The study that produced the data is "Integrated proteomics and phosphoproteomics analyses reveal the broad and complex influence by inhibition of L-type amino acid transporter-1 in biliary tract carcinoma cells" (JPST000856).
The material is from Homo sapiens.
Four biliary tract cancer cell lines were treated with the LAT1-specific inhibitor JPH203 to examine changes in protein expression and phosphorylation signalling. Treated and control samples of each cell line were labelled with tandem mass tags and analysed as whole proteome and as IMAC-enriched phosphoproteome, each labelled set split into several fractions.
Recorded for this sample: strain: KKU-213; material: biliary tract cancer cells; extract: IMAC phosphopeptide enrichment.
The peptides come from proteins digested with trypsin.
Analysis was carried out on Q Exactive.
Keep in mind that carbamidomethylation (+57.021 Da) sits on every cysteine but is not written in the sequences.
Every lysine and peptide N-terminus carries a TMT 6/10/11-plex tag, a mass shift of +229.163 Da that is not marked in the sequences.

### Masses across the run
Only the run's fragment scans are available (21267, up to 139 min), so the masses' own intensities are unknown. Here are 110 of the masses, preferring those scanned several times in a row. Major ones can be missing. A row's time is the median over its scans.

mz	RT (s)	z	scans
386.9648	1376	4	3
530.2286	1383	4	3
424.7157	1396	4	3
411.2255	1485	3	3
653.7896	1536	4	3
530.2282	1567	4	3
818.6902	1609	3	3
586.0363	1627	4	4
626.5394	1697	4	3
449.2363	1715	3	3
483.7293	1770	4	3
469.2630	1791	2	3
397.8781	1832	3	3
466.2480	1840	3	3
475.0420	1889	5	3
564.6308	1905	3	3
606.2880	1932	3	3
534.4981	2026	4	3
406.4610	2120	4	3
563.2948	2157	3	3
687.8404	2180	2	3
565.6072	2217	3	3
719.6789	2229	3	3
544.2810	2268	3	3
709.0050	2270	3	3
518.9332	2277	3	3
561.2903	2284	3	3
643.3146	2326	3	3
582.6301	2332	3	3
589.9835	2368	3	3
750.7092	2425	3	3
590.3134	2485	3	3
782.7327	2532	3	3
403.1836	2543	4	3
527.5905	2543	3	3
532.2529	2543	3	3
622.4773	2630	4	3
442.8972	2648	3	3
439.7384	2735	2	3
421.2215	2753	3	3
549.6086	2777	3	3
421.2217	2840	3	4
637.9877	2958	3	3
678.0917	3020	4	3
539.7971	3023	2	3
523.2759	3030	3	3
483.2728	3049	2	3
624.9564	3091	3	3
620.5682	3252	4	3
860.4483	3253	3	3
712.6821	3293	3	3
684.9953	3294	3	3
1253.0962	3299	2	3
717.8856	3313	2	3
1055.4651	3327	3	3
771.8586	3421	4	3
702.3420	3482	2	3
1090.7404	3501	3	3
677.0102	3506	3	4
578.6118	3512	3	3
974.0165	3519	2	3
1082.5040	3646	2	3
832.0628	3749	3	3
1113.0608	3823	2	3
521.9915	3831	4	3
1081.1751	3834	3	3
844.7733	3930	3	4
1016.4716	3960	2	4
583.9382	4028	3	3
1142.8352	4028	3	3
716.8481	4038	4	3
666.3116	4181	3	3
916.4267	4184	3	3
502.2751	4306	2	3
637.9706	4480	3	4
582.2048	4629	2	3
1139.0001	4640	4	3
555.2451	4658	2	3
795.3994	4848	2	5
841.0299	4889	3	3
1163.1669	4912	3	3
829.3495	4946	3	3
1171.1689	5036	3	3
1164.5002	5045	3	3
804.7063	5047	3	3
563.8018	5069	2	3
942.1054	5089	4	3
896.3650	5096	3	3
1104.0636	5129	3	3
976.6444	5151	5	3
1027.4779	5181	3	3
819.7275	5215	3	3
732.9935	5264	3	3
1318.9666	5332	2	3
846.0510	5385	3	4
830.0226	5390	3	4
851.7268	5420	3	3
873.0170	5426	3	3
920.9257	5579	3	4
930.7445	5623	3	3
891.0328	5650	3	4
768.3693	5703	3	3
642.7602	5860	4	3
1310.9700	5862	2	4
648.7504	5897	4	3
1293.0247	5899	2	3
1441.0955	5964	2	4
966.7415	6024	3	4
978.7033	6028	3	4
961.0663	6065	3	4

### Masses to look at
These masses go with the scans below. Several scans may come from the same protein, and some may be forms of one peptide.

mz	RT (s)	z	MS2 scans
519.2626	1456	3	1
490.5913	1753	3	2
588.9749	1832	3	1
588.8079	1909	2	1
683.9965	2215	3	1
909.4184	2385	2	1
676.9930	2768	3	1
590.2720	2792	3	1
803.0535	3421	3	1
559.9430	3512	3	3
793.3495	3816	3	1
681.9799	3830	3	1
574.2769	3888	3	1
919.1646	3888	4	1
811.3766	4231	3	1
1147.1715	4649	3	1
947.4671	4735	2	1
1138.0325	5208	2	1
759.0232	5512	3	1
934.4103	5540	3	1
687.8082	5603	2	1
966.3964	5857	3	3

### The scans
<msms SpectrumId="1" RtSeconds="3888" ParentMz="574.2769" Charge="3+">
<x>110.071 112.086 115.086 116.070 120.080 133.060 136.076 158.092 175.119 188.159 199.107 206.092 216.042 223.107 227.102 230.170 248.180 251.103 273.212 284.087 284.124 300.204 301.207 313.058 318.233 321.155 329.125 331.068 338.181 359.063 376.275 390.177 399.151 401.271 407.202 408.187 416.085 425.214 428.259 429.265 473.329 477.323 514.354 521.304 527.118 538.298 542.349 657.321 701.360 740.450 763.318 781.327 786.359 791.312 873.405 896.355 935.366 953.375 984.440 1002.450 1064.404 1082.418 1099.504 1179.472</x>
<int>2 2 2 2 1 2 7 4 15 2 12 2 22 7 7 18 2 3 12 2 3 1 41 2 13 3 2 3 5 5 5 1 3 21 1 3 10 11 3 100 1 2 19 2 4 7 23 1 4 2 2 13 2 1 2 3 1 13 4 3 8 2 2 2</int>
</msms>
Plausible peptides: {"AQIPEGDY[Phospho]LSYR": "high, 99%"}
Protein: Erbin (ERBIN, Q96RT1)
Fragment ions:
* 429.265 = b(2)
* 301.207 = b(1)
* 542.349 = b(3)
* 216.042 = immonium Y(ph)
* 401.271 = a(2)
* 514.354 = a(3)
* 230.170 = tag ion
* 175.119 = y(1)
* 953.375 = y(7)
* 781.327 = y(5)
* 273.212 = a(1)
* 199.107 = PE-28 internal
* 425.214 = y(3)
* 416.085 = GDY[Phospho] internal
* 1064.404 = y(8)-18
* 136.076 = immonium Y
* 227.102 = PE internal
* 538.298 = y(4)
* 223.107 = SY-28 internal
* 338.181 = y(2)
* 359.063 = DY[Phospho] internal
* 158.092 = y(1)-17
* 408.187 = y(3)-17
* 331.068 = DY[Phospho]-28 internal
* 399.151 = PEGD internal
* 321.155 = y(2)-17
* 284.124 = PEG internal
* 251.103 = SY internal
* 896.355 = y(6)
* 112.086 = immonium R-17
* 1082.418 = y(8)
* 763.318 = y(5)-18
* 1179.472 = y(9)
* 935.366 = y(7)-18
* 407.202 = y(3)-18

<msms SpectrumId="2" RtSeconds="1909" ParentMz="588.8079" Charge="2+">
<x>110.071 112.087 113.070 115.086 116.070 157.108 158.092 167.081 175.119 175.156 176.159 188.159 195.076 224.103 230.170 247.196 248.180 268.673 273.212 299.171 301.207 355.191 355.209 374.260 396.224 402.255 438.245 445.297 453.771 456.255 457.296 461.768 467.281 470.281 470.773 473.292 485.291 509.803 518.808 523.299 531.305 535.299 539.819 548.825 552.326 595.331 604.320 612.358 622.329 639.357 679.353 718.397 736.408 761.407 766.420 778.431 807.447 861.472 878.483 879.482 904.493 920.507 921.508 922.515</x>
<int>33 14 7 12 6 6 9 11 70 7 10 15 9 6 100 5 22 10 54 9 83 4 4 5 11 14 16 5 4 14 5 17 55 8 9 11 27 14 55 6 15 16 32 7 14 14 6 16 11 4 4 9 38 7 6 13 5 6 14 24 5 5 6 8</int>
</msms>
Plausible peptides: {"APS[Phospho]PPSRR": "fairly high, 90%"}
Protein: G protein-regulated inducer of neurite outgrowth 1 (GPRIN1, Q7Z2K8)
Fragment ions:
* 230.170 = tag ion
* 301.207 = b(1)
* 175.119 = y(1)
* 467.281 = b(3)-98
* 273.212 = a(1)
* 539.819 = precursor-98^2+
* 438.245 = PPSR internal
* 612.358 = y(5)
* 112.087 = immonium R-17
* 595.331 = y(5)-17
* 778.431 = y(7)-98
* 158.092 = y(1)-17
* 157.108 = y(1)-18

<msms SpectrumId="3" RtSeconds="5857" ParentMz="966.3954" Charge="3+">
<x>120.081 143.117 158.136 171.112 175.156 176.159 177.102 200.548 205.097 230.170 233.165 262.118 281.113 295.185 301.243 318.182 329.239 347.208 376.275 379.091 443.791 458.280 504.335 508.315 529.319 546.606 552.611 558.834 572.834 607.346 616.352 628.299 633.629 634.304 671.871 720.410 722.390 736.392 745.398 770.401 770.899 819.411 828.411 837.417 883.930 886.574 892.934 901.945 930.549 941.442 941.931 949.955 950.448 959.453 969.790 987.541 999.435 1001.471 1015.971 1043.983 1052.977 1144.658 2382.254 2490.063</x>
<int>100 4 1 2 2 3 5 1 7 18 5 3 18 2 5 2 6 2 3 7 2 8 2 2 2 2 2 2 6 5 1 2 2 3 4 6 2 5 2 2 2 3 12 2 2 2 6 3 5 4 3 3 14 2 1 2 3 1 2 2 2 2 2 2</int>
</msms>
Plausible peptides: {"VEAKEES[Phospho]EES[Phospho]DEDM[Oxidation]GFGLFD": "high, 99%"}
Protein: Putative ribosomal protein uL10-like (RPLP0P6, Q8NHW5) (or a close relative)
Fragment ions:
* 120.081 = immonium F
* 230.170 = tag ion
* 281.113 = y(2)
* 458.280 = b(2)
* 205.097 = GF internal
* 572.834 = b(6)^2+
* 329.239 = b(1)
* 177.102 = GF-28 internal
* 736.392 = b(9)-98^2+
* 607.346 = b(7)-98^2+
* 301.243 = a(1)
* 143.117 = GL-28 internal
* 671.871 = b(8)-98^2+
* 999.435 = b(13)-98^2+
* 262.118 = GFG internal
* 1144.658 = b(6)
* 443.791 = b(4)^2+
* 886.574 = b(4)
* 508.315 = b(5)^2+
* 171.112 = GL internal
* 318.182 = FGL internal
* 529.319 = b(3)
* 616.352 = KEE internal

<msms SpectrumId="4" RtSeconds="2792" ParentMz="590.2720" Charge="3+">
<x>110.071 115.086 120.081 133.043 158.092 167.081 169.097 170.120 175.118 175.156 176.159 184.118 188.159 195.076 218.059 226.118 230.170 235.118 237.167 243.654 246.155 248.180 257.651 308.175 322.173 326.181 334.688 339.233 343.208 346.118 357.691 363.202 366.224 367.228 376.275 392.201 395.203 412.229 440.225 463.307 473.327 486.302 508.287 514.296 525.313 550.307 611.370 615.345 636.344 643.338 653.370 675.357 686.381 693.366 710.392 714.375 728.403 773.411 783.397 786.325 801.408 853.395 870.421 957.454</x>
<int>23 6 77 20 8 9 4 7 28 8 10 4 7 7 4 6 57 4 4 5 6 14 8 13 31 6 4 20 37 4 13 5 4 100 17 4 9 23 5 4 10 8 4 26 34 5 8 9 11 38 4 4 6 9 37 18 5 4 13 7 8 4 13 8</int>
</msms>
Plausible peptides: {"HFEASCGQLS[Phospho]PAR": "high, 99%"}
Protein: AP-4 complex accessory subunit Tepsin (TEPSIN, Q96N21)
Fragment ions:
* 367.228 = b(1)
* 120.081 = immonium F
* 230.170 = tag ion
* 643.338 = b(3)
* 343.208 = y(3)
* 710.392 = y(7)-98
* 525.313 = y(5)-98
* 322.173 = b(3)^2+
* 175.118 = y(1)
* 514.296 = b(2)
* 412.229 = y(4)-98
* 110.071 = immonium H
* 339.233 = a(1)
* 133.043 = immonium C(cam)
* 714.375 = b(4)
* 870.421 = y(8)-98
* 783.397 = b(5)-18
* 357.691 = b(4)^2+
* 615.345 = a(3)
* 957.454 = y(9)-98
* 158.092 = y(1)-17
* 801.408 = b(5)
* 257.651 = b(2)^2+
* 486.302 = a(2)
* 246.155 = y(2)
* 326.181 = y(3)-17
* 686.381 = a(4)
* 392.201 = b(5)-18^2+
* 653.370 = y(6)-98
* 218.059 = CG internal
* 773.411 = a(5)
* 169.097 = PA internal
* 184.118 = b(1)^2+
* 346.118 = CGQ internal

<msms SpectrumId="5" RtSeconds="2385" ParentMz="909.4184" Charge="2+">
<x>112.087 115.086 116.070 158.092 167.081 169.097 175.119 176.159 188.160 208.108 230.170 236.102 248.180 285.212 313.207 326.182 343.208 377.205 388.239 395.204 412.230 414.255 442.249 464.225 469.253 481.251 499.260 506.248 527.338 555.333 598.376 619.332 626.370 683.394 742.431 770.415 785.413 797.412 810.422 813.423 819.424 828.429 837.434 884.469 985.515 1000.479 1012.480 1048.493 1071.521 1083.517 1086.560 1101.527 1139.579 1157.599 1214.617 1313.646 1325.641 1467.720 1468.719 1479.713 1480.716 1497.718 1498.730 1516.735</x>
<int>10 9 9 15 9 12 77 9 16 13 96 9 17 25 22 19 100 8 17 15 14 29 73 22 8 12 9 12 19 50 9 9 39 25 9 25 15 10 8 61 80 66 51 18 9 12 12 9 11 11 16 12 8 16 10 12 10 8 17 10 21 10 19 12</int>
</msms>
Plausible peptides: {"M[Oxidation]ELAGSNTTASS[Phospho]PAR": "fairly high, 90%"}
Protein: Bromodomain adjacent to zinc finger domain protein 2A (BAZ2A, Q9UIF9)
Fragment ions:
* 343.208 = y(3)
* 230.170 = tag ion
* 175.119 = y(1)
* 442.249 = b(2)-64
* 555.333 = b(3)-64
* 626.370 = b(4)-64
* 683.394 = b(5)-64
* 326.182 = y(3)-17
* 884.469 = b(7)-64
* 1157.599 = b(10)-64
* 1086.560 = b(9)-64
* 158.092 = y(1)-17
* 412.230 = y(4)-98
* 1101.527 = y(12)-98
* 506.248 = b(2)
* 1214.617 = y(13)-98
* 112.087 = immonium R-17
* 985.515 = b(8)-64
* 619.332 = b(3)
* 499.260 = y(5)-98
* 377.205 = b(1)

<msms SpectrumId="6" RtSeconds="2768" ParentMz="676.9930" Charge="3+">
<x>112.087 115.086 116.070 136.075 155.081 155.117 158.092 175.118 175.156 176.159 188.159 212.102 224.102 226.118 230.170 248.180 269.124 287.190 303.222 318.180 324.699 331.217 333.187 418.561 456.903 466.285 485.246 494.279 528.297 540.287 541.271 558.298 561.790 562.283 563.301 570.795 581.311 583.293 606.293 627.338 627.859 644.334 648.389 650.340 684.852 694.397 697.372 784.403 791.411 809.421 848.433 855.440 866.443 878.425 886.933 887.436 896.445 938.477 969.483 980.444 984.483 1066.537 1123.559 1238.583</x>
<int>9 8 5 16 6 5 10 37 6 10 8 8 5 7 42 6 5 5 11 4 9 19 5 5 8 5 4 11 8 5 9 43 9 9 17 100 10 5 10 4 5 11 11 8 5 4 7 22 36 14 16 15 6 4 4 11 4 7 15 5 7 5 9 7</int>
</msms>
Plausible peptides: {"TYS[Phospho]IDGPNASRPQSAR": "high, 99%"}
Protein: Erbin (ERBIN, Q96RT1)
Fragment ions:
* 570.795 = y(11)^2+
* 558.298 = y(5)
* 230.170 = tag ion
* 175.118 = y(1)
* 791.411 = b(5)-98
* 784.403 = y(7)-17
* 331.217 = b(1)
* 563.301 = b(3)-98
* 848.433 = b(6)-98
* 136.075 = immonium Y
* 855.440 = y(8)-17
* 969.483 = y(9)-17
* 494.279 = b(2)
* 303.222 = a(1)
* 644.334 = precursor-98^3+
* 158.092 = y(1)-17
* 561.790 = y(11)-18^2+
* 541.271 = y(5)-17
* 1123.559 = y(11)-17
* 562.283 = y(11)-17^2+
* 112.087 = immonium R-17
* 212.102 = PN internal
* 456.903 = y(13)^3+
* 226.118 = PQ internal
* 1238.583 = y(12)-17
* 697.372 = y(6)-17
* 155.081 = GP internal
* 1066.537 = y(10)-17
* 269.124 = GPN internal
* 684.852 = y(13)^2+
* 466.285 = a(2)
* 333.187 = y(3)
* 540.287 = y(5)-18
* 485.246 = y(9)-17^2+

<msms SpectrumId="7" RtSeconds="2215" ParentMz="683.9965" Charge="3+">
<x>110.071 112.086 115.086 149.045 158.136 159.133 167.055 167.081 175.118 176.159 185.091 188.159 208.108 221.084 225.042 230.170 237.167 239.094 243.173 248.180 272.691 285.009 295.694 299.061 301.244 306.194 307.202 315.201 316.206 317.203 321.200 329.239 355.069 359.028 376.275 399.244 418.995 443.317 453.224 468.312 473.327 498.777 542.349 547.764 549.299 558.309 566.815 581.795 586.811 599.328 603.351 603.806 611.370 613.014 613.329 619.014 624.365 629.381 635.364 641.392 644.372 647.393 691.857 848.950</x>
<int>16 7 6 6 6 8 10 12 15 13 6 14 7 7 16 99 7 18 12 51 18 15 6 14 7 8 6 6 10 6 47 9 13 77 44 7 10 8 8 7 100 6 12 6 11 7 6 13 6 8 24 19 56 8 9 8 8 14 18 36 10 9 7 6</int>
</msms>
Plausible peptides: {"VRSS[Phospho]PSGNTQSS[Phospho]PK": "fairly high, 85%", "VRS[Phospho]SPSGNTQSS[Phospho]PK": "very low, 5%", "VRSS[Phospho]PSGNTQS[Phospho]SPK": "very low, 5%"}
Positional isomers that this scan does not fully resolve.
Protein: B-cell CLL/lymphoma 9 protein (BCL9, O00512)
Fragment ions under the best match:
* 473.327 = y(2)
* 230.170 = tag ion
* 321.200 = b(4)-98^2+
* 376.275 = y(1)
* 641.392 = b(4)-98
* 629.381 = y(4)-98
* 243.173 = b(2)^2+
* 542.349 = y(3)-98
* 549.299 = b(9)-98^2+
* 613.329 = b(10)-98^2+
* 329.239 = b(1)
* 453.224 = b(6)-18^2+
* 237.167 = y(2)^2+
* 112.086 = immonium R-17
* 301.244 = a(1)
* 468.312 = b(2)-17
* 547.764 = b(8)^2+
* 498.777 = b(8)-98^2+

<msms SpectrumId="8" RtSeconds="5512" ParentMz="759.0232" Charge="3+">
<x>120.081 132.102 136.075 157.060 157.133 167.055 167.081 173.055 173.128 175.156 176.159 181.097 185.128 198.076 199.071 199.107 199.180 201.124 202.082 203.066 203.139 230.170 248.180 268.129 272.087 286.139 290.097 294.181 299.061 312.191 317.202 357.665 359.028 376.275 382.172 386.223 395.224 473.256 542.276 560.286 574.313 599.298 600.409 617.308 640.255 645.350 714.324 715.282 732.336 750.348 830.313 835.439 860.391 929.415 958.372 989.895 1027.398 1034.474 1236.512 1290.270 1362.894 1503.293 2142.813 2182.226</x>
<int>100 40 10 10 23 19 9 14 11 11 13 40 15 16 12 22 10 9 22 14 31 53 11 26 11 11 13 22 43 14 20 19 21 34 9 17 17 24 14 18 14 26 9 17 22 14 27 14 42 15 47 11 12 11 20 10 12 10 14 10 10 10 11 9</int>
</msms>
Plausible peptides: {"SS[Phospho]SSGDQSSDSLNSPTLLAL": "medium, 70%", "SSS[Phospho]SGDQSSDSLNSPTLLAL": "very low, 20%", "SSSS[Phospho]GDQSSDSLNSPTLLAL": "very low, 5%"}
Positional isomers that this scan does not fully resolve.
Protein: Fos-related antigen 2 (FOSL2, P15408)
Fragment ions under the best match:
* 230.170 = tag ion
* 830.313 = b(6)
* 732.336 = b(6)-98
* 132.102 = y(1)
* 203.139 = y(2)
* 268.129 = SPT-18 internal
* 473.256 = b(3)-98
* 640.255 = b(4)-18
* 294.181 = PTL-18 internal
* 317.202 = b(1)
* 958.372 = b(7)
* 560.286 = b(4)-98
* 386.223 = b(2)-98
* 617.308 = b(5)-98
* 185.128 = y(2)-18
* 1236.512 = b(11)-98
* 715.282 = b(5)
* 312.191 = PTL internal
* 290.097 = SSD internal
* 860.391 = b(7)-98
* 1027.398 = b(8)-18
* 286.139 = SPT internal
* 272.087 = SSD-18 internal

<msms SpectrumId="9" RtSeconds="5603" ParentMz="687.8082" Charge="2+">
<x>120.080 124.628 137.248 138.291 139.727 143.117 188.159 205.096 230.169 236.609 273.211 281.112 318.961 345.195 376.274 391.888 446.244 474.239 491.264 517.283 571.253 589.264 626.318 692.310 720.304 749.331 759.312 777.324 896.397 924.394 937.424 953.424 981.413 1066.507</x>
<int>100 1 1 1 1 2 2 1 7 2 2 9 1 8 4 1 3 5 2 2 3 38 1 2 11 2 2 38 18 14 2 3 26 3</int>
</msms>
Plausible peptides: {"DEDMGFGLFD": "high, 99%"}
Protein: Putative ribosomal protein uL10-like (RPLP0P6, Q8NHW5) (or a close relative)
Fragment ions:
* 120.080 = immonium F
* 777.324 = b(5)
* 589.264 = b(3)
* 981.413 = b(7)
* 896.397 = a(6)
* 924.394 = b(6)
* 720.304 = b(4)
* 281.112 = y(2)
* 345.195 = b(1)
* 230.169 = tag ion
* 474.239 = b(2)
* 446.244 = a(2)
* 953.424 = a(7)
* 571.253 = b(3)-18
* 759.312 = b(5)-18
* 692.310 = a(4)
* 749.331 = a(5)
* 205.096 = GF internal

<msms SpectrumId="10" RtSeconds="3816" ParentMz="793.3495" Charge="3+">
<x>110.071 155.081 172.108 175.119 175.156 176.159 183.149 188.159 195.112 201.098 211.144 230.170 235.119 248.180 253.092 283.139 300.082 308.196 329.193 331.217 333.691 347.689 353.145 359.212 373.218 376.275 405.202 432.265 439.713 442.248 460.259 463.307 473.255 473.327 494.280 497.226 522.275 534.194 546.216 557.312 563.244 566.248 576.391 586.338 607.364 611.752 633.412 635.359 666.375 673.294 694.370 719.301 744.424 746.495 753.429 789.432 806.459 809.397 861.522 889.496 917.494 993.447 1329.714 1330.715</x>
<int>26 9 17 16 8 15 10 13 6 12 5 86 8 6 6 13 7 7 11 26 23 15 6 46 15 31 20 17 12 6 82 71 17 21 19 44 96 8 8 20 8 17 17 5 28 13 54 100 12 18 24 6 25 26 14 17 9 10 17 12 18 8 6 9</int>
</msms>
Plausible peptides: {"TEPHDS[Phospho]DCS[Phospho]VDLGISK": "high, 99%"}
Protein: Erbin (ERBIN, Q96RT1)
Fragment ions:
* 230.170 = tag ion
* 460.259 = b(2)
* 463.307 = y(2)
* 633.412 = y(4)
* 497.226 = b(7)-98^2+
* 376.275 = y(1)
* 746.495 = y(5)
* 331.217 = b(1)
* 110.071 = immonium H
* 694.370 = b(4)
* 405.202 = b(5)^2+
* 557.312 = b(3)
* 576.391 = y(3)
* 432.265 = a(2)
* 861.522 = y(6)
* 347.689 = b(4)^2+
* 439.713 = b(6)-98^2+
* 666.375 = a(4)
* 809.397 = b(5)
* 546.216 = b(7)^2+
* 993.447 = b(7)-98
* 442.248 = b(2)-18

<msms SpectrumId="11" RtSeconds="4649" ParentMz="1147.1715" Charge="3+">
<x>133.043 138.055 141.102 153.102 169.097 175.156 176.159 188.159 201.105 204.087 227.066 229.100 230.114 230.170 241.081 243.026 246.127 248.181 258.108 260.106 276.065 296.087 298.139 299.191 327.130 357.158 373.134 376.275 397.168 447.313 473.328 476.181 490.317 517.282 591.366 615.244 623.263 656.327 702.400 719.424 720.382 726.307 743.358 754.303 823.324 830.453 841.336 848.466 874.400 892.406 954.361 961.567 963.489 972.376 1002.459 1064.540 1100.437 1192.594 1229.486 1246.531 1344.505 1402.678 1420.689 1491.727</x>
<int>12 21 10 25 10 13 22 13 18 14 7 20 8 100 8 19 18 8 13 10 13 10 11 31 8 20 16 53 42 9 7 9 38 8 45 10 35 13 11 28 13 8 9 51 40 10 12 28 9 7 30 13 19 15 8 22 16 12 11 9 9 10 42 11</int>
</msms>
Plausible peptides: {"S[Phospho]PEMSMQEDCISDIAPM[Oxidation]QTDEQTNK": "fairly high, 90%"}
Protein: Protein O-GlcNAcase (OGA, O60502)
Fragment ions:
* 230.170 = tag ion
* 376.275 = y(1)
* 754.303 = b(4)
* 591.366 = y(3)
* 397.168 = b(1)
* 823.324 = b(5)-18
* 490.317 = y(2)
* 623.263 = b(3)
* 954.361 = b(6)-18
* 719.424 = y(4)
* 848.466 = y(5)
* 1064.540 = y(7)
* 963.489 = y(6)
* 1100.437 = b(7)
* 373.134 = QED internal
* 972.376 = b(6)
* 258.108 = QE internal
* 656.327 = b(4)-98
* 276.065 = DC internal
* 133.043 = immonium C(cam)
* 1192.594 = y(8)
* 841.336 = b(5)
* 702.400 = y(4)-17
* 1229.486 = b(8)
* 260.106 = MQ internal
* 141.102 = AP-28 internal
* 830.453 = y(5)-18
* 169.097 = AP internal
* 874.400 = b(6)-98
* 743.358 = b(5)-98
* 1246.531 = b(9)-98
* 1344.505 = b(9)
* 476.181 = SMQE internal
* 726.307 = a(4)
* 230.114 = QT internal
* 1002.459 = b(7)-98

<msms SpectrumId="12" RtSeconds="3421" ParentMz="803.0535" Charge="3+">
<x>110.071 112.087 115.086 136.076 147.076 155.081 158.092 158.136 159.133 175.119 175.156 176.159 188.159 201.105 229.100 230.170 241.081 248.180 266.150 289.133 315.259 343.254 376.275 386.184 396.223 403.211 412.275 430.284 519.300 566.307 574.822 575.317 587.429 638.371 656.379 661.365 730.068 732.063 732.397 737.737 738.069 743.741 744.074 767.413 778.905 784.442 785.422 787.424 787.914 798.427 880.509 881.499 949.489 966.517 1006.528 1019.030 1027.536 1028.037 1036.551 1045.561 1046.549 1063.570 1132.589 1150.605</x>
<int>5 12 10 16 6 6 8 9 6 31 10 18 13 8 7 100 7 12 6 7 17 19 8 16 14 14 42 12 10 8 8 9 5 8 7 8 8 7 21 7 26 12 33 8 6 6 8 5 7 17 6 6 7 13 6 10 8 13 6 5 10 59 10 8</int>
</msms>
Plausible peptides: {"IS[Phospho]PEERRS[Phospho]PPAPGLQPMR": "high, 99%"}
Protein: Fos-related antigen 2 (FOSL2, P15408)
Fragment ions:
* 230.170 = tag ion
* 1063.570 = y(10)
* 412.275 = b(2)-98
* 175.119 = y(1)
* 343.254 = b(1)
* 315.259 = a(1)
* 798.427 = y(7)
* 386.184 = y(3)-17
* 396.223 = PGLQ internal
* 403.211 = y(3)
* 966.517 = y(9)
* 112.087 = immonium R-17
* 1132.589 = y(11)-98
* 1046.549 = y(10)-17
* 638.371 = b(4)-98
* 158.092 = y(1)-17
* 767.413 = b(5)-98
* 949.489 = y(9)-17
* 289.133 = y(2)-17
* 266.150 = PPA internal
* 787.424 = y(14)-98^2+

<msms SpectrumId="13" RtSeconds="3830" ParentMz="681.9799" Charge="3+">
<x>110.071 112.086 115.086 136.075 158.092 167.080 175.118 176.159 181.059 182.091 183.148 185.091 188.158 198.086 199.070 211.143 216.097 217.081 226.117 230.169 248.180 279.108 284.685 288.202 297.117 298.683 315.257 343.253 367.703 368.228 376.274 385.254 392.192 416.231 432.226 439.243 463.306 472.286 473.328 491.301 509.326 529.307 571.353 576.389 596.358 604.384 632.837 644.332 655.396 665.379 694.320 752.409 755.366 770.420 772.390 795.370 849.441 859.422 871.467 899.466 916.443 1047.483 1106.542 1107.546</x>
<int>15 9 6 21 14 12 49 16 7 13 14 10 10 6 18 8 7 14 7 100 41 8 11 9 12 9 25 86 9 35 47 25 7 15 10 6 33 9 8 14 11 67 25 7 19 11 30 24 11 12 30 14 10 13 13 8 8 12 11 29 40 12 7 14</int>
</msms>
Plausible peptides: {"LPS[Phospho]SSSEMGSQDGSPLR": "low, 60%", "LPSS[Phospho]SSEMGSQDGSPLR": "very low, 30%"}
Positional isomers that this scan does not fully resolve.
Protein: Glutathione hydrolase 7 (GGT7, Q9UJ14)
Fragment ions under the best match:
* 230.169 = tag ion
* 343.253 = b(1)
* 529.307 = y(5)
* 175.118 = y(1)
* 916.443 = y(9)
* 368.228 = y(3)-17
* 899.466 = b(7)-98
* 315.257 = a(1)
* 385.254 = y(3)
* 644.332 = y(6)
* 596.358 = b(4)-98
* 199.070 = SE-18 internal
* 183.148 = PL-28 internal
* 158.092 = y(1)-17
* 217.081 = SE internal
* 772.390 = y(7)
* 770.420 = b(6)-98
* 1047.483 = y(10)
* 859.422 = y(8)
* 167.080 = SP-18 internal
* 509.326 = b(3)-98
* 755.366 = y(7)-17
* 185.091 = SP internal
* 112.086 = immonium R-17
* 288.202 = y(2)
* 472.286 = y(4)
* 211.143 = PL internal
* 216.097 = SQ internal
* 198.086 = SQ-18 internal

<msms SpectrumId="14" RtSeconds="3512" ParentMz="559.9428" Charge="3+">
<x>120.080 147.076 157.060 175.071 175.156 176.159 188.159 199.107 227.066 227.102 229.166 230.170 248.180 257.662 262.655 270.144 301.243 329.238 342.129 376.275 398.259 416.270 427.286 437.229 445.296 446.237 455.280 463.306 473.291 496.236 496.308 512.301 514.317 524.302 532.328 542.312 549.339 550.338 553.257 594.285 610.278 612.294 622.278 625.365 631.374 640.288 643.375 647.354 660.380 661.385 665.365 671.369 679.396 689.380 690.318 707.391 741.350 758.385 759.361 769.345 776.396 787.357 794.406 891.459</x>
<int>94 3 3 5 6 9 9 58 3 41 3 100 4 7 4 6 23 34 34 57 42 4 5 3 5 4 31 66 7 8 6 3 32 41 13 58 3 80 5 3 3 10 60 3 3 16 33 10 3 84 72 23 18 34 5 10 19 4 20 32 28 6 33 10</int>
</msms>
Plausible peptides: {"VS[Phospho]GSFPEDSSK": "high, 99%"}
Protein: Syntaxin-7 (STX7, O15400)
Fragment ions:
* 230.170 = tag ion
* 120.080 = immonium F
* 550.338 = y(3)
* 665.365 = y(4)
* 463.306 = y(2)
* 622.278 = b(4)-18
* 199.107 = PE-28 internal
* 542.312 = b(4)-98
* 376.275 = y(1)
* 398.259 = b(2)-98
* 227.102 = PE internal
* 329.238 = b(1)
* 689.380 = b(5)-98
* 342.129 = PED internal
* 794.406 = y(5)
* 769.345 = b(5)-18
* 455.280 = b(3)-98
* 776.396 = y(5)-18
* 301.243 = a(1)
* 759.361 = a(5)
* 640.288 = b(4)
* 532.328 = y(3)-18
* 647.354 = y(4)-18
* 612.294 = a(4)
* 891.459 = y(6)
* 496.236 = b(2)
* 787.357 = b(5)
* 175.071 = SS internal
* 553.257 = b(3)
* 445.296 = y(2)-18
* 446.237 = y(6)^2+
* 437.229 = y(6)-18^2+
* 147.076 = SS-28 internal
* 157.060 = SS-18 internal

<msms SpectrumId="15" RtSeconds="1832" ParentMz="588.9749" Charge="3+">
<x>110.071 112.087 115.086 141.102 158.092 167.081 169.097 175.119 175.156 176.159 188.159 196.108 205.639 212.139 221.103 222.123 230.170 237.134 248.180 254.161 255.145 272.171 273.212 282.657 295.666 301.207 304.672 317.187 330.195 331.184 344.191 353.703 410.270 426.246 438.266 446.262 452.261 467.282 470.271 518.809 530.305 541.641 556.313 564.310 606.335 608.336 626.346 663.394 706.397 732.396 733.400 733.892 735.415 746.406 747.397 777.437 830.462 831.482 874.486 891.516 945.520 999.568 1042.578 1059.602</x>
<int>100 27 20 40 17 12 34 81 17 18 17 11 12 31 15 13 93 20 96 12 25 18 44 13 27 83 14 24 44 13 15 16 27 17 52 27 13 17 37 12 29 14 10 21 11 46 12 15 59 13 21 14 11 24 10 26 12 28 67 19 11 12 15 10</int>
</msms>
Plausible peptides: {"AHTS[Phospho]PAPAPRPTPR": "medium, 80%", "AHT[Phospho]SPAPAPRPTPR": "very low, 20%"}
Positional isomers that this scan does not fully resolve.
Protein: Arf-GAP with Rho-GAP domain, ANK repeat and PH domain-containing protein 1 (ARAP1, Q96P48)
Fragment ions under the best match:
* 110.071 = immonium H
* 230.170 = tag ion
* 301.207 = b(1)
* 175.119 = y(1)
* 874.486 = y(8)-17
* 706.397 = y(6)-17
* 438.266 = b(2)
* 608.336 = b(4)-98
* 273.212 = a(1)
* 141.102 = PA-28 internal
* 470.271 = y(4)
* 169.097 = PA internal
* 530.305 = y(10)^2+
* 446.262 = y(8)^2+
* 410.270 = a(2)
* 112.087 = immonium R-17
* 777.437 = y(7)-17
* 255.145 = y(2)-17
* 891.516 = y(8)
* 272.171 = y(2)
* 158.092 = y(1)-17
* 353.703 = y(6)-17^2+
* 1042.578 = y(10)-17
* 304.672 = b(4)-98^2+
* 452.261 = y(4)-18
* 254.161 = y(2)-18
* 945.520 = y(9)-17
* 1059.602 = y(10)
* 556.313 = precursor-98^3+

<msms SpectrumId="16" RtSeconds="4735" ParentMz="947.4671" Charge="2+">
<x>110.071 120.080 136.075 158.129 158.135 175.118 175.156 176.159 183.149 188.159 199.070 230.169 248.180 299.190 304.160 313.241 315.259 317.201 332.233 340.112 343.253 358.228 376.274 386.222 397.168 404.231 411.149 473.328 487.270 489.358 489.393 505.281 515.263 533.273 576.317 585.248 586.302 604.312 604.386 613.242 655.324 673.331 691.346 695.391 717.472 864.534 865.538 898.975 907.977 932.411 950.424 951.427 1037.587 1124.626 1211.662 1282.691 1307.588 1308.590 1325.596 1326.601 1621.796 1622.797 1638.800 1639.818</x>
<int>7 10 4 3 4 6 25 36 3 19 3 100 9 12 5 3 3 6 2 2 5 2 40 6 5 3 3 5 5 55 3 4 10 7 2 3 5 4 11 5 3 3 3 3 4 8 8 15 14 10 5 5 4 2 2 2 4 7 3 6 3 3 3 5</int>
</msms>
Plausible peptides: {"SSEASS[Phospho]GDFLDLK": "fairly high, 85%", "SSEAS[Phospho]SGDFLDLK": "very low, 10%"}
Positional isomers that this scan does not fully resolve.
Protein: Jupiter microtubule associated homolog 1 (JPT1, Q9UK76)
Fragment ions under the best match:
* 230.169 = tag ion
* 489.358 = y(2)
* 376.274 = y(1)
* 604.386 = y(3)
* 932.411 = b(8)-98
* 120.080 = immonium F
* 515.263 = b(3)-18
* 865.538 = y(5) iso1
* 864.534 = y(5)
* 533.273 = b(3)
* 317.201 = b(1)
* 386.222 = b(2)-18
* 586.302 = b(4)-18
* 717.472 = y(4)
* 604.312 = b(4)
* 1307.588 = b(11)-98
* 505.281 = a(3)
* 673.331 = b(5)-18
* 404.231 = b(2)
* 691.346 = b(5)
* 576.317 = a(4)

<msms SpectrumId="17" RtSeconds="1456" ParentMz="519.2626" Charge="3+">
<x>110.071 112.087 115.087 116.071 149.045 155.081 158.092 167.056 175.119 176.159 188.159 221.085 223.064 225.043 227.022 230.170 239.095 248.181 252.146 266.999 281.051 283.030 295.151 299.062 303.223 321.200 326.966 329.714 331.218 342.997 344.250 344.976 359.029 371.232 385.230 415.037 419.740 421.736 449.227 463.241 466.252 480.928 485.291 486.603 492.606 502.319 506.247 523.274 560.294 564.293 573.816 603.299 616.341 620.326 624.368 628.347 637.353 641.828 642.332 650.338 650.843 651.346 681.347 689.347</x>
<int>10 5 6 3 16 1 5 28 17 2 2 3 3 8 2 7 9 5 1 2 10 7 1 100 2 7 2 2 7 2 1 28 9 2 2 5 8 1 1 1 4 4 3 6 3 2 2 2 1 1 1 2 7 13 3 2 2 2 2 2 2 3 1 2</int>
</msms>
Plausible peptides: {"TPGRQS[Phospho]PGPGHR": "high, 99%"}
Protein: Axin-1 (AXIN1, O15169)
Fragment ions:
* 175.119 = y(1)
* 620.326 = y(6)
* 110.071 = immonium H
* 419.740 = b(6)-98^2+
* 321.200 = b(4)^2+
* 331.218 = b(1)
* 230.170 = tag ion
* 486.603 = precursor-98^3+
* 158.092 = y(1)-17
* 112.087 = immonium R-17
* 466.252 = y(4)
* 485.291 = b(3)
* 624.368 = b(4)-17
* 523.274 = y(5)
* 303.223 = a(1)
* 385.230 = b(5)^2+
* 689.347 = y(7)-98
* 603.299 = y(6)-17
* 506.247 = y(5)-17
* 449.227 = y(4)-17
* 573.816 = b(10)-98^2+
* 295.151 = y(2)-17
* 564.293 = y(11)-98^2+

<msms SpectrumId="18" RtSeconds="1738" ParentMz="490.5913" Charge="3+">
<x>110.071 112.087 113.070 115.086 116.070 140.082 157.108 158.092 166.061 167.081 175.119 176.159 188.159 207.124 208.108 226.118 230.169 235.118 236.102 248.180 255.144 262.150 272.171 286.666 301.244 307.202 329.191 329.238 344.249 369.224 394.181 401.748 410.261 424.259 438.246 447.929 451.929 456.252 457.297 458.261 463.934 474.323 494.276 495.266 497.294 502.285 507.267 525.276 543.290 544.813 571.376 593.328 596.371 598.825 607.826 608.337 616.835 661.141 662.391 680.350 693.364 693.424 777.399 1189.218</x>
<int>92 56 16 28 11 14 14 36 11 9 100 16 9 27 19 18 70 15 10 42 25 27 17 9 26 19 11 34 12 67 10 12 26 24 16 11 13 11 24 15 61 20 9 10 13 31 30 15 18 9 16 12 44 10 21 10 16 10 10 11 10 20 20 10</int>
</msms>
Plausible peptides: {"VQRPHSS[Phospho]PPR": "fairly high, 85%", "VQRPHS[Phospho]SPPR": "very low, 10%"}
Positional isomers that this scan does not fully resolve.
Protein: T-complex protein 11-like protein 1 (TCP11L1, Q9NUJ3)
Fragment ions under the best match:
* 175.119 = y(1)
* 110.071 = immonium H
* 230.169 = tag ion
* 369.224 = y(3)
* 112.087 = immonium R-17
* 596.371 = b(3)-17
* 158.092 = y(1)-17
* 329.238 = b(1)
* 502.285 = b(7)-98^2+
* 207.124 = PH-28 internal
* 301.244 = a(1)
* 255.144 = y(2)-17
* 457.297 = b(2)
* 424.259 = b(5)^2+
* 693.424 = b(4)-17
* 307.202 = b(3)^2+
* 272.171 = y(2)
* 438.246 = y(4)-98
* 235.118 = PH internal
* 525.276 = y(5)-98
* 157.108 = y(1)-18

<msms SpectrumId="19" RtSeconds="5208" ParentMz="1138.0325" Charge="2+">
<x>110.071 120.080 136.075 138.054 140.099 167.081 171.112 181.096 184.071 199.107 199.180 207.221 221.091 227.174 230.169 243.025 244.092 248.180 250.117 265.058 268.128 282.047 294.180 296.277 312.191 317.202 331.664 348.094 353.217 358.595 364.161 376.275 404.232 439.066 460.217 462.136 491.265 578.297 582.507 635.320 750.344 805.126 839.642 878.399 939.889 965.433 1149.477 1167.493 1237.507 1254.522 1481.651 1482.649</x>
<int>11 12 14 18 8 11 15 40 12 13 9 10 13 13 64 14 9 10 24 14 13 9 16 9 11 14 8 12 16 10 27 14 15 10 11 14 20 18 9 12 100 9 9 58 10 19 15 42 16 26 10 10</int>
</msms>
Plausible peptides: {"SSSSGDQSSDSLNS[Phospho]PTLLAL": "fairly high, 95%", "SSSSGDQSSDSLNSPT[Phospho]LLAL": "very low, 5%"}
Positional isomers that this scan does not fully resolve.
Protein: Fos-related antigen 2 (FOSL2, P15408)
Fragment ions under the best match:
* 750.344 = b(6)
* 230.169 = tag ion
* 878.399 = b(7)
* 1167.493 = b(10)
* 1254.522 = b(11)
* 491.265 = b(3)
* 965.433 = b(8)
* 578.297 = b(4)
* 294.180 = PTL-18 internal
* 1237.507 = b(11)-17
* 1149.477 = b(10)-18
* 404.232 = b(2)
* 317.202 = b(1)
* 635.320 = b(5)
* 312.191 = PTL internal
* 1482.649 = b(13) iso1
* 1481.651 = b(13)

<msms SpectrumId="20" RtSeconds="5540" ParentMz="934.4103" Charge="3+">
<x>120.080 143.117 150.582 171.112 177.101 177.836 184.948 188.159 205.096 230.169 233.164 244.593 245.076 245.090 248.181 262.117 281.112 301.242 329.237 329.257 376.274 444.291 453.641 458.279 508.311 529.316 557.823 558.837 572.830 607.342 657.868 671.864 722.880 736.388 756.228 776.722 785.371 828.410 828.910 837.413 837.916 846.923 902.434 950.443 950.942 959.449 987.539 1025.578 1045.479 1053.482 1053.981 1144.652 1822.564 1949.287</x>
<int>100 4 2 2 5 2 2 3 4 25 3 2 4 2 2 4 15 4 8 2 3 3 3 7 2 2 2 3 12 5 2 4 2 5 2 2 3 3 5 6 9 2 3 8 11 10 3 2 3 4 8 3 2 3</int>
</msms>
Compared with scan 3, the neutral mass is about 95.96 Da lighter. Shared peaks include scan 3's b(1), b(2), b(3), b(5)^2+, b(6), b(6)^2+ and y(2).
Plausible peptides: {"VEAKEES[Phospho]EESDEDMGFGLFD": "high, 99%"}
Protein: Putative ribosomal protein uL10-like (RPLP0P6, Q8NHW5) (or a close relative)
Fragment ions:
* 120.080 = immonium F
* 230.169 = tag ion
* 281.112 = y(2)
* 572.830 = b(6)^2+
* 959.449 = b(13)-98^2+
* 837.916 = b(11)-98^2+ iso1
* 329.237 = b(1)
* 1053.981 = b(15)-98^2+ iso1
* 458.279 = b(2)
* 837.413 = b(11)-98^2+
* 736.388 = b(9)-98^2+
* 607.342 = b(7)-98^2+
* 177.101 = GF-28 internal
* 143.117 = GL-28 internal
* 301.242 = a(1)
* 671.864 = b(8)-98^2+
* 1053.482 = b(15)-98^2+
* 205.096 = GF internal
* 245.076 = DE internal
* 262.117 = GFG internal
* 1144.652 = b(6)
* 785.371 = b(9)^2+
* 529.316 = b(3)
* 508.311 = b(5)^2+
* 171.112 = GL internal

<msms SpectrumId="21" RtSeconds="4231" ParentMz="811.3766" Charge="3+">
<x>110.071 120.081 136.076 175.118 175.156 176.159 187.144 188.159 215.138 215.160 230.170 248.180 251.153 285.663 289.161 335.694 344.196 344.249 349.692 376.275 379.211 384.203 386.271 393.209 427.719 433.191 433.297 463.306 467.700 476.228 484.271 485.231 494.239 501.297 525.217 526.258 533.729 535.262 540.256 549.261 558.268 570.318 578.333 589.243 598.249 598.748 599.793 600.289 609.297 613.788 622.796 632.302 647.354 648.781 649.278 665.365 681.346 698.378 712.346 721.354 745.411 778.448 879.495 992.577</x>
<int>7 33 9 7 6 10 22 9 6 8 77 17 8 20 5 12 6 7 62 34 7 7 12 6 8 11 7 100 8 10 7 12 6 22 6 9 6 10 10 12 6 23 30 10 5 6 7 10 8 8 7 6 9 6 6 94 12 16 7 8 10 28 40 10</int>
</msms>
Plausible peptides: {"RDS[Phospho]QS[Phospho]SNEFLTISDSK": "low, 50%", "RDS[Phospho]QSS[Phospho]NEFLTISDSK": "low, 45%"}
Positional isomers that this scan does not fully resolve.
Protein: BMP-2-inducible protein kinase (BMP2K, Q9NSY1)
Fragment ions under the best match:
* 463.306 = y(2)
* 665.365 = y(4)
* 230.170 = tag ion
* 349.692 = b(4)-98^2+
* 879.495 = y(6)
* 376.275 = y(1)
* 120.081 = immonium F
* 578.333 = y(3)
* 778.448 = y(5)
* 501.297 = b(2)
* 187.144 = LT-28 internal
* 285.663 = b(3)-98^2+
* 698.378 = b(4)-98
* 386.271 = b(1)
* 433.191 = b(5)-98^2+
* 992.577 = y(7)
* 647.354 = y(4)-18
* 251.153 = b(2)^2+
* 484.271 = b(2)-17
* 533.729 = b(7)-98^2+
* 215.138 = LT internal
* 598.748 = b(8)-98^2+ iso1
* 598.249 = b(8)-98^2+

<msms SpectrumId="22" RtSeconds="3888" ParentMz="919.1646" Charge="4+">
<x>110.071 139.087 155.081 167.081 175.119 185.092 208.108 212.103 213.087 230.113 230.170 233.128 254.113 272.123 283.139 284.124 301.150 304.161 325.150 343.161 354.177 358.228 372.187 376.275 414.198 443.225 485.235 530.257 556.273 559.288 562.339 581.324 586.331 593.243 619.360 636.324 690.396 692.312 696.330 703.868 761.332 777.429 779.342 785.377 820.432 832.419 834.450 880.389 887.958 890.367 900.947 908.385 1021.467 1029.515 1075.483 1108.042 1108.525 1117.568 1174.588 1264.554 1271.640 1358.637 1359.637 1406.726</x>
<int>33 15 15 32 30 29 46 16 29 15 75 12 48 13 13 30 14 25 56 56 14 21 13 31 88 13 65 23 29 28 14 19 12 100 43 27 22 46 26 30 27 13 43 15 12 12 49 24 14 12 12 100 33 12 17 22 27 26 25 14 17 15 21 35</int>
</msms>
Plausible peptides: {"CSDVSELSSSPPGPY[Phospho]HQEPYVCKPEER isolated at M+1": "very low, 20%", "CSDVSELSSS[Phospho]PPGPYHQEPYVCKPEER isolated at M+1": "very low, 10%", "CS[Phospho]DVSELSSSPPGPYHQEPYVCKPEER isolated at M+1": "very low, 10%", "CSDVS[Phospho]ELSSSPPGPYHQEPYVCKPEER isolated at M+1": "very low, 5%"}
Positional isomers that this scan does not fully resolve.
Protein: 5'-AMP-activated protein kinase subunit beta-1 (PRKAB1, Q9Y478), if the peptide is right
Fragment ions under the best match:
* 230.170 = tag ion
* 1406.726 = y(9)
* 110.071 = immonium H
* 175.119 = y(1)
* 703.868 = y(9)^2+
* 304.161 = y(2)
* 530.257 = y(4)
* 832.419 = y(11)^2+
* 900.947 = y(12)^2+

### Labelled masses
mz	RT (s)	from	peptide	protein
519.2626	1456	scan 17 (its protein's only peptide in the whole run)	TPGRQS[Phospho]PGPGHR	AXIN1 (rests on one peptide)
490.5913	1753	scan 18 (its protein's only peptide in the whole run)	VQRPHSS[Phospho]PPR (site uncertain)	TCP11L1 (rests on one peptide)
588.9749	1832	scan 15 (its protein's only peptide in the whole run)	AHTS[Phospho]PAPAPRPTPR (site uncertain)	ARAP1 (rests on one peptide)
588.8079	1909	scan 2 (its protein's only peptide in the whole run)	APS[Phospho]PPSRR	GPRIN1 (rests on one peptide)
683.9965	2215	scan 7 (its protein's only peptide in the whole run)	VRSS[Phospho]PSGNTQSS[Phospho]PK (site uncertain)	BCL9 (rests on one peptide)
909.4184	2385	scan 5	M[Oxidation]ELAGSNTTASS[Phospho]PAR	BAZ2A
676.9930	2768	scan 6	TYS[Phospho]IDGPNASRPQSAR	ERBIN
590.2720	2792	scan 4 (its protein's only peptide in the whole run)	HFEASCGQLS[Phospho]PAR	TEPSIN (rests on one peptide)
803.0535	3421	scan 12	IS[Phospho]PEERRS[Phospho]PPAPGLQPMR	FOSL2
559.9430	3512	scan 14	VS[Phospho]GSFPEDSSK	STX7
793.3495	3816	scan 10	TEPHDS[Phospho]DCS[Phospho]VDLGISK	ERBIN
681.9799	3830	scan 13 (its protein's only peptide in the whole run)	LPS[Phospho]SSSEMGSQDGSPLR (site uncertain)	GGT7 (rests on one peptide)
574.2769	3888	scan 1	AQIPEGDY[Phospho]LSYR	ERBIN
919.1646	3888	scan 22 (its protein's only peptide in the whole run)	CSDVSELSSSPPGPY[Phospho]HQEPYVCKPEER isolated at M+1 (only a guess)	PRKAB1, if the peptide is right (rests on one peptide)
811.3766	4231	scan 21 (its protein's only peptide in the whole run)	RDS[Phospho]QS[Phospho]SNEFLTISDSK (site uncertain)	BMP2K (rests on one peptide)
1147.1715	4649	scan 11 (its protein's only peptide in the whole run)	S[Phospho]PEMSMQEDCISDIAPM[Oxidation]QTDEQTNK	OGA (rests on one peptide)
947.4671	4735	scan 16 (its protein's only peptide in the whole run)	SSEASS[Phospho]GDFLDLK (site uncertain)	JPT1 (rests on one peptide)
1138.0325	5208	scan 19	SSSSGDQSSDSLNS[Phospho]PTLLAL (site uncertain)	FOSL2
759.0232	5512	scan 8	SS[Phospho]SSGDQSSDSLNSPTLLAL (site uncertain)	FOSL2
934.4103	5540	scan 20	VEAKEES[Phospho]EESDEDMGFGLFD	RPLP0P6 (or a close relative)
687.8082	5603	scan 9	DEDMGFGLFD	RPLP0P6 (or a close relative)
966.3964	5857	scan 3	VEAKEES[Phospho]EES[Phospho]DEDM[Oxidation]GFGLFD	RPLP0P6 (or a close relative)

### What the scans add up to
- Scans 1, 6 and 10: 3 peptides of Erbin (ERBIN, Q96RT1). These scans cover residues 836-851, 1097-1108 and 1131-1146 of its 1412 residues.
- Scans 3, 9 and 20: 2 peptides of Putative ribosomal protein uL10-like (RPLP0P6, Q8NHW5). These scans cover residues 298-317 of its 317 residues. Each could also come from a close relative.
- Scans 8, 12 and 19: 2 peptides of Fos-related antigen 2 (FOSL2, P15408). These scans cover residues 193-210 and 307-326 of its 326 residues.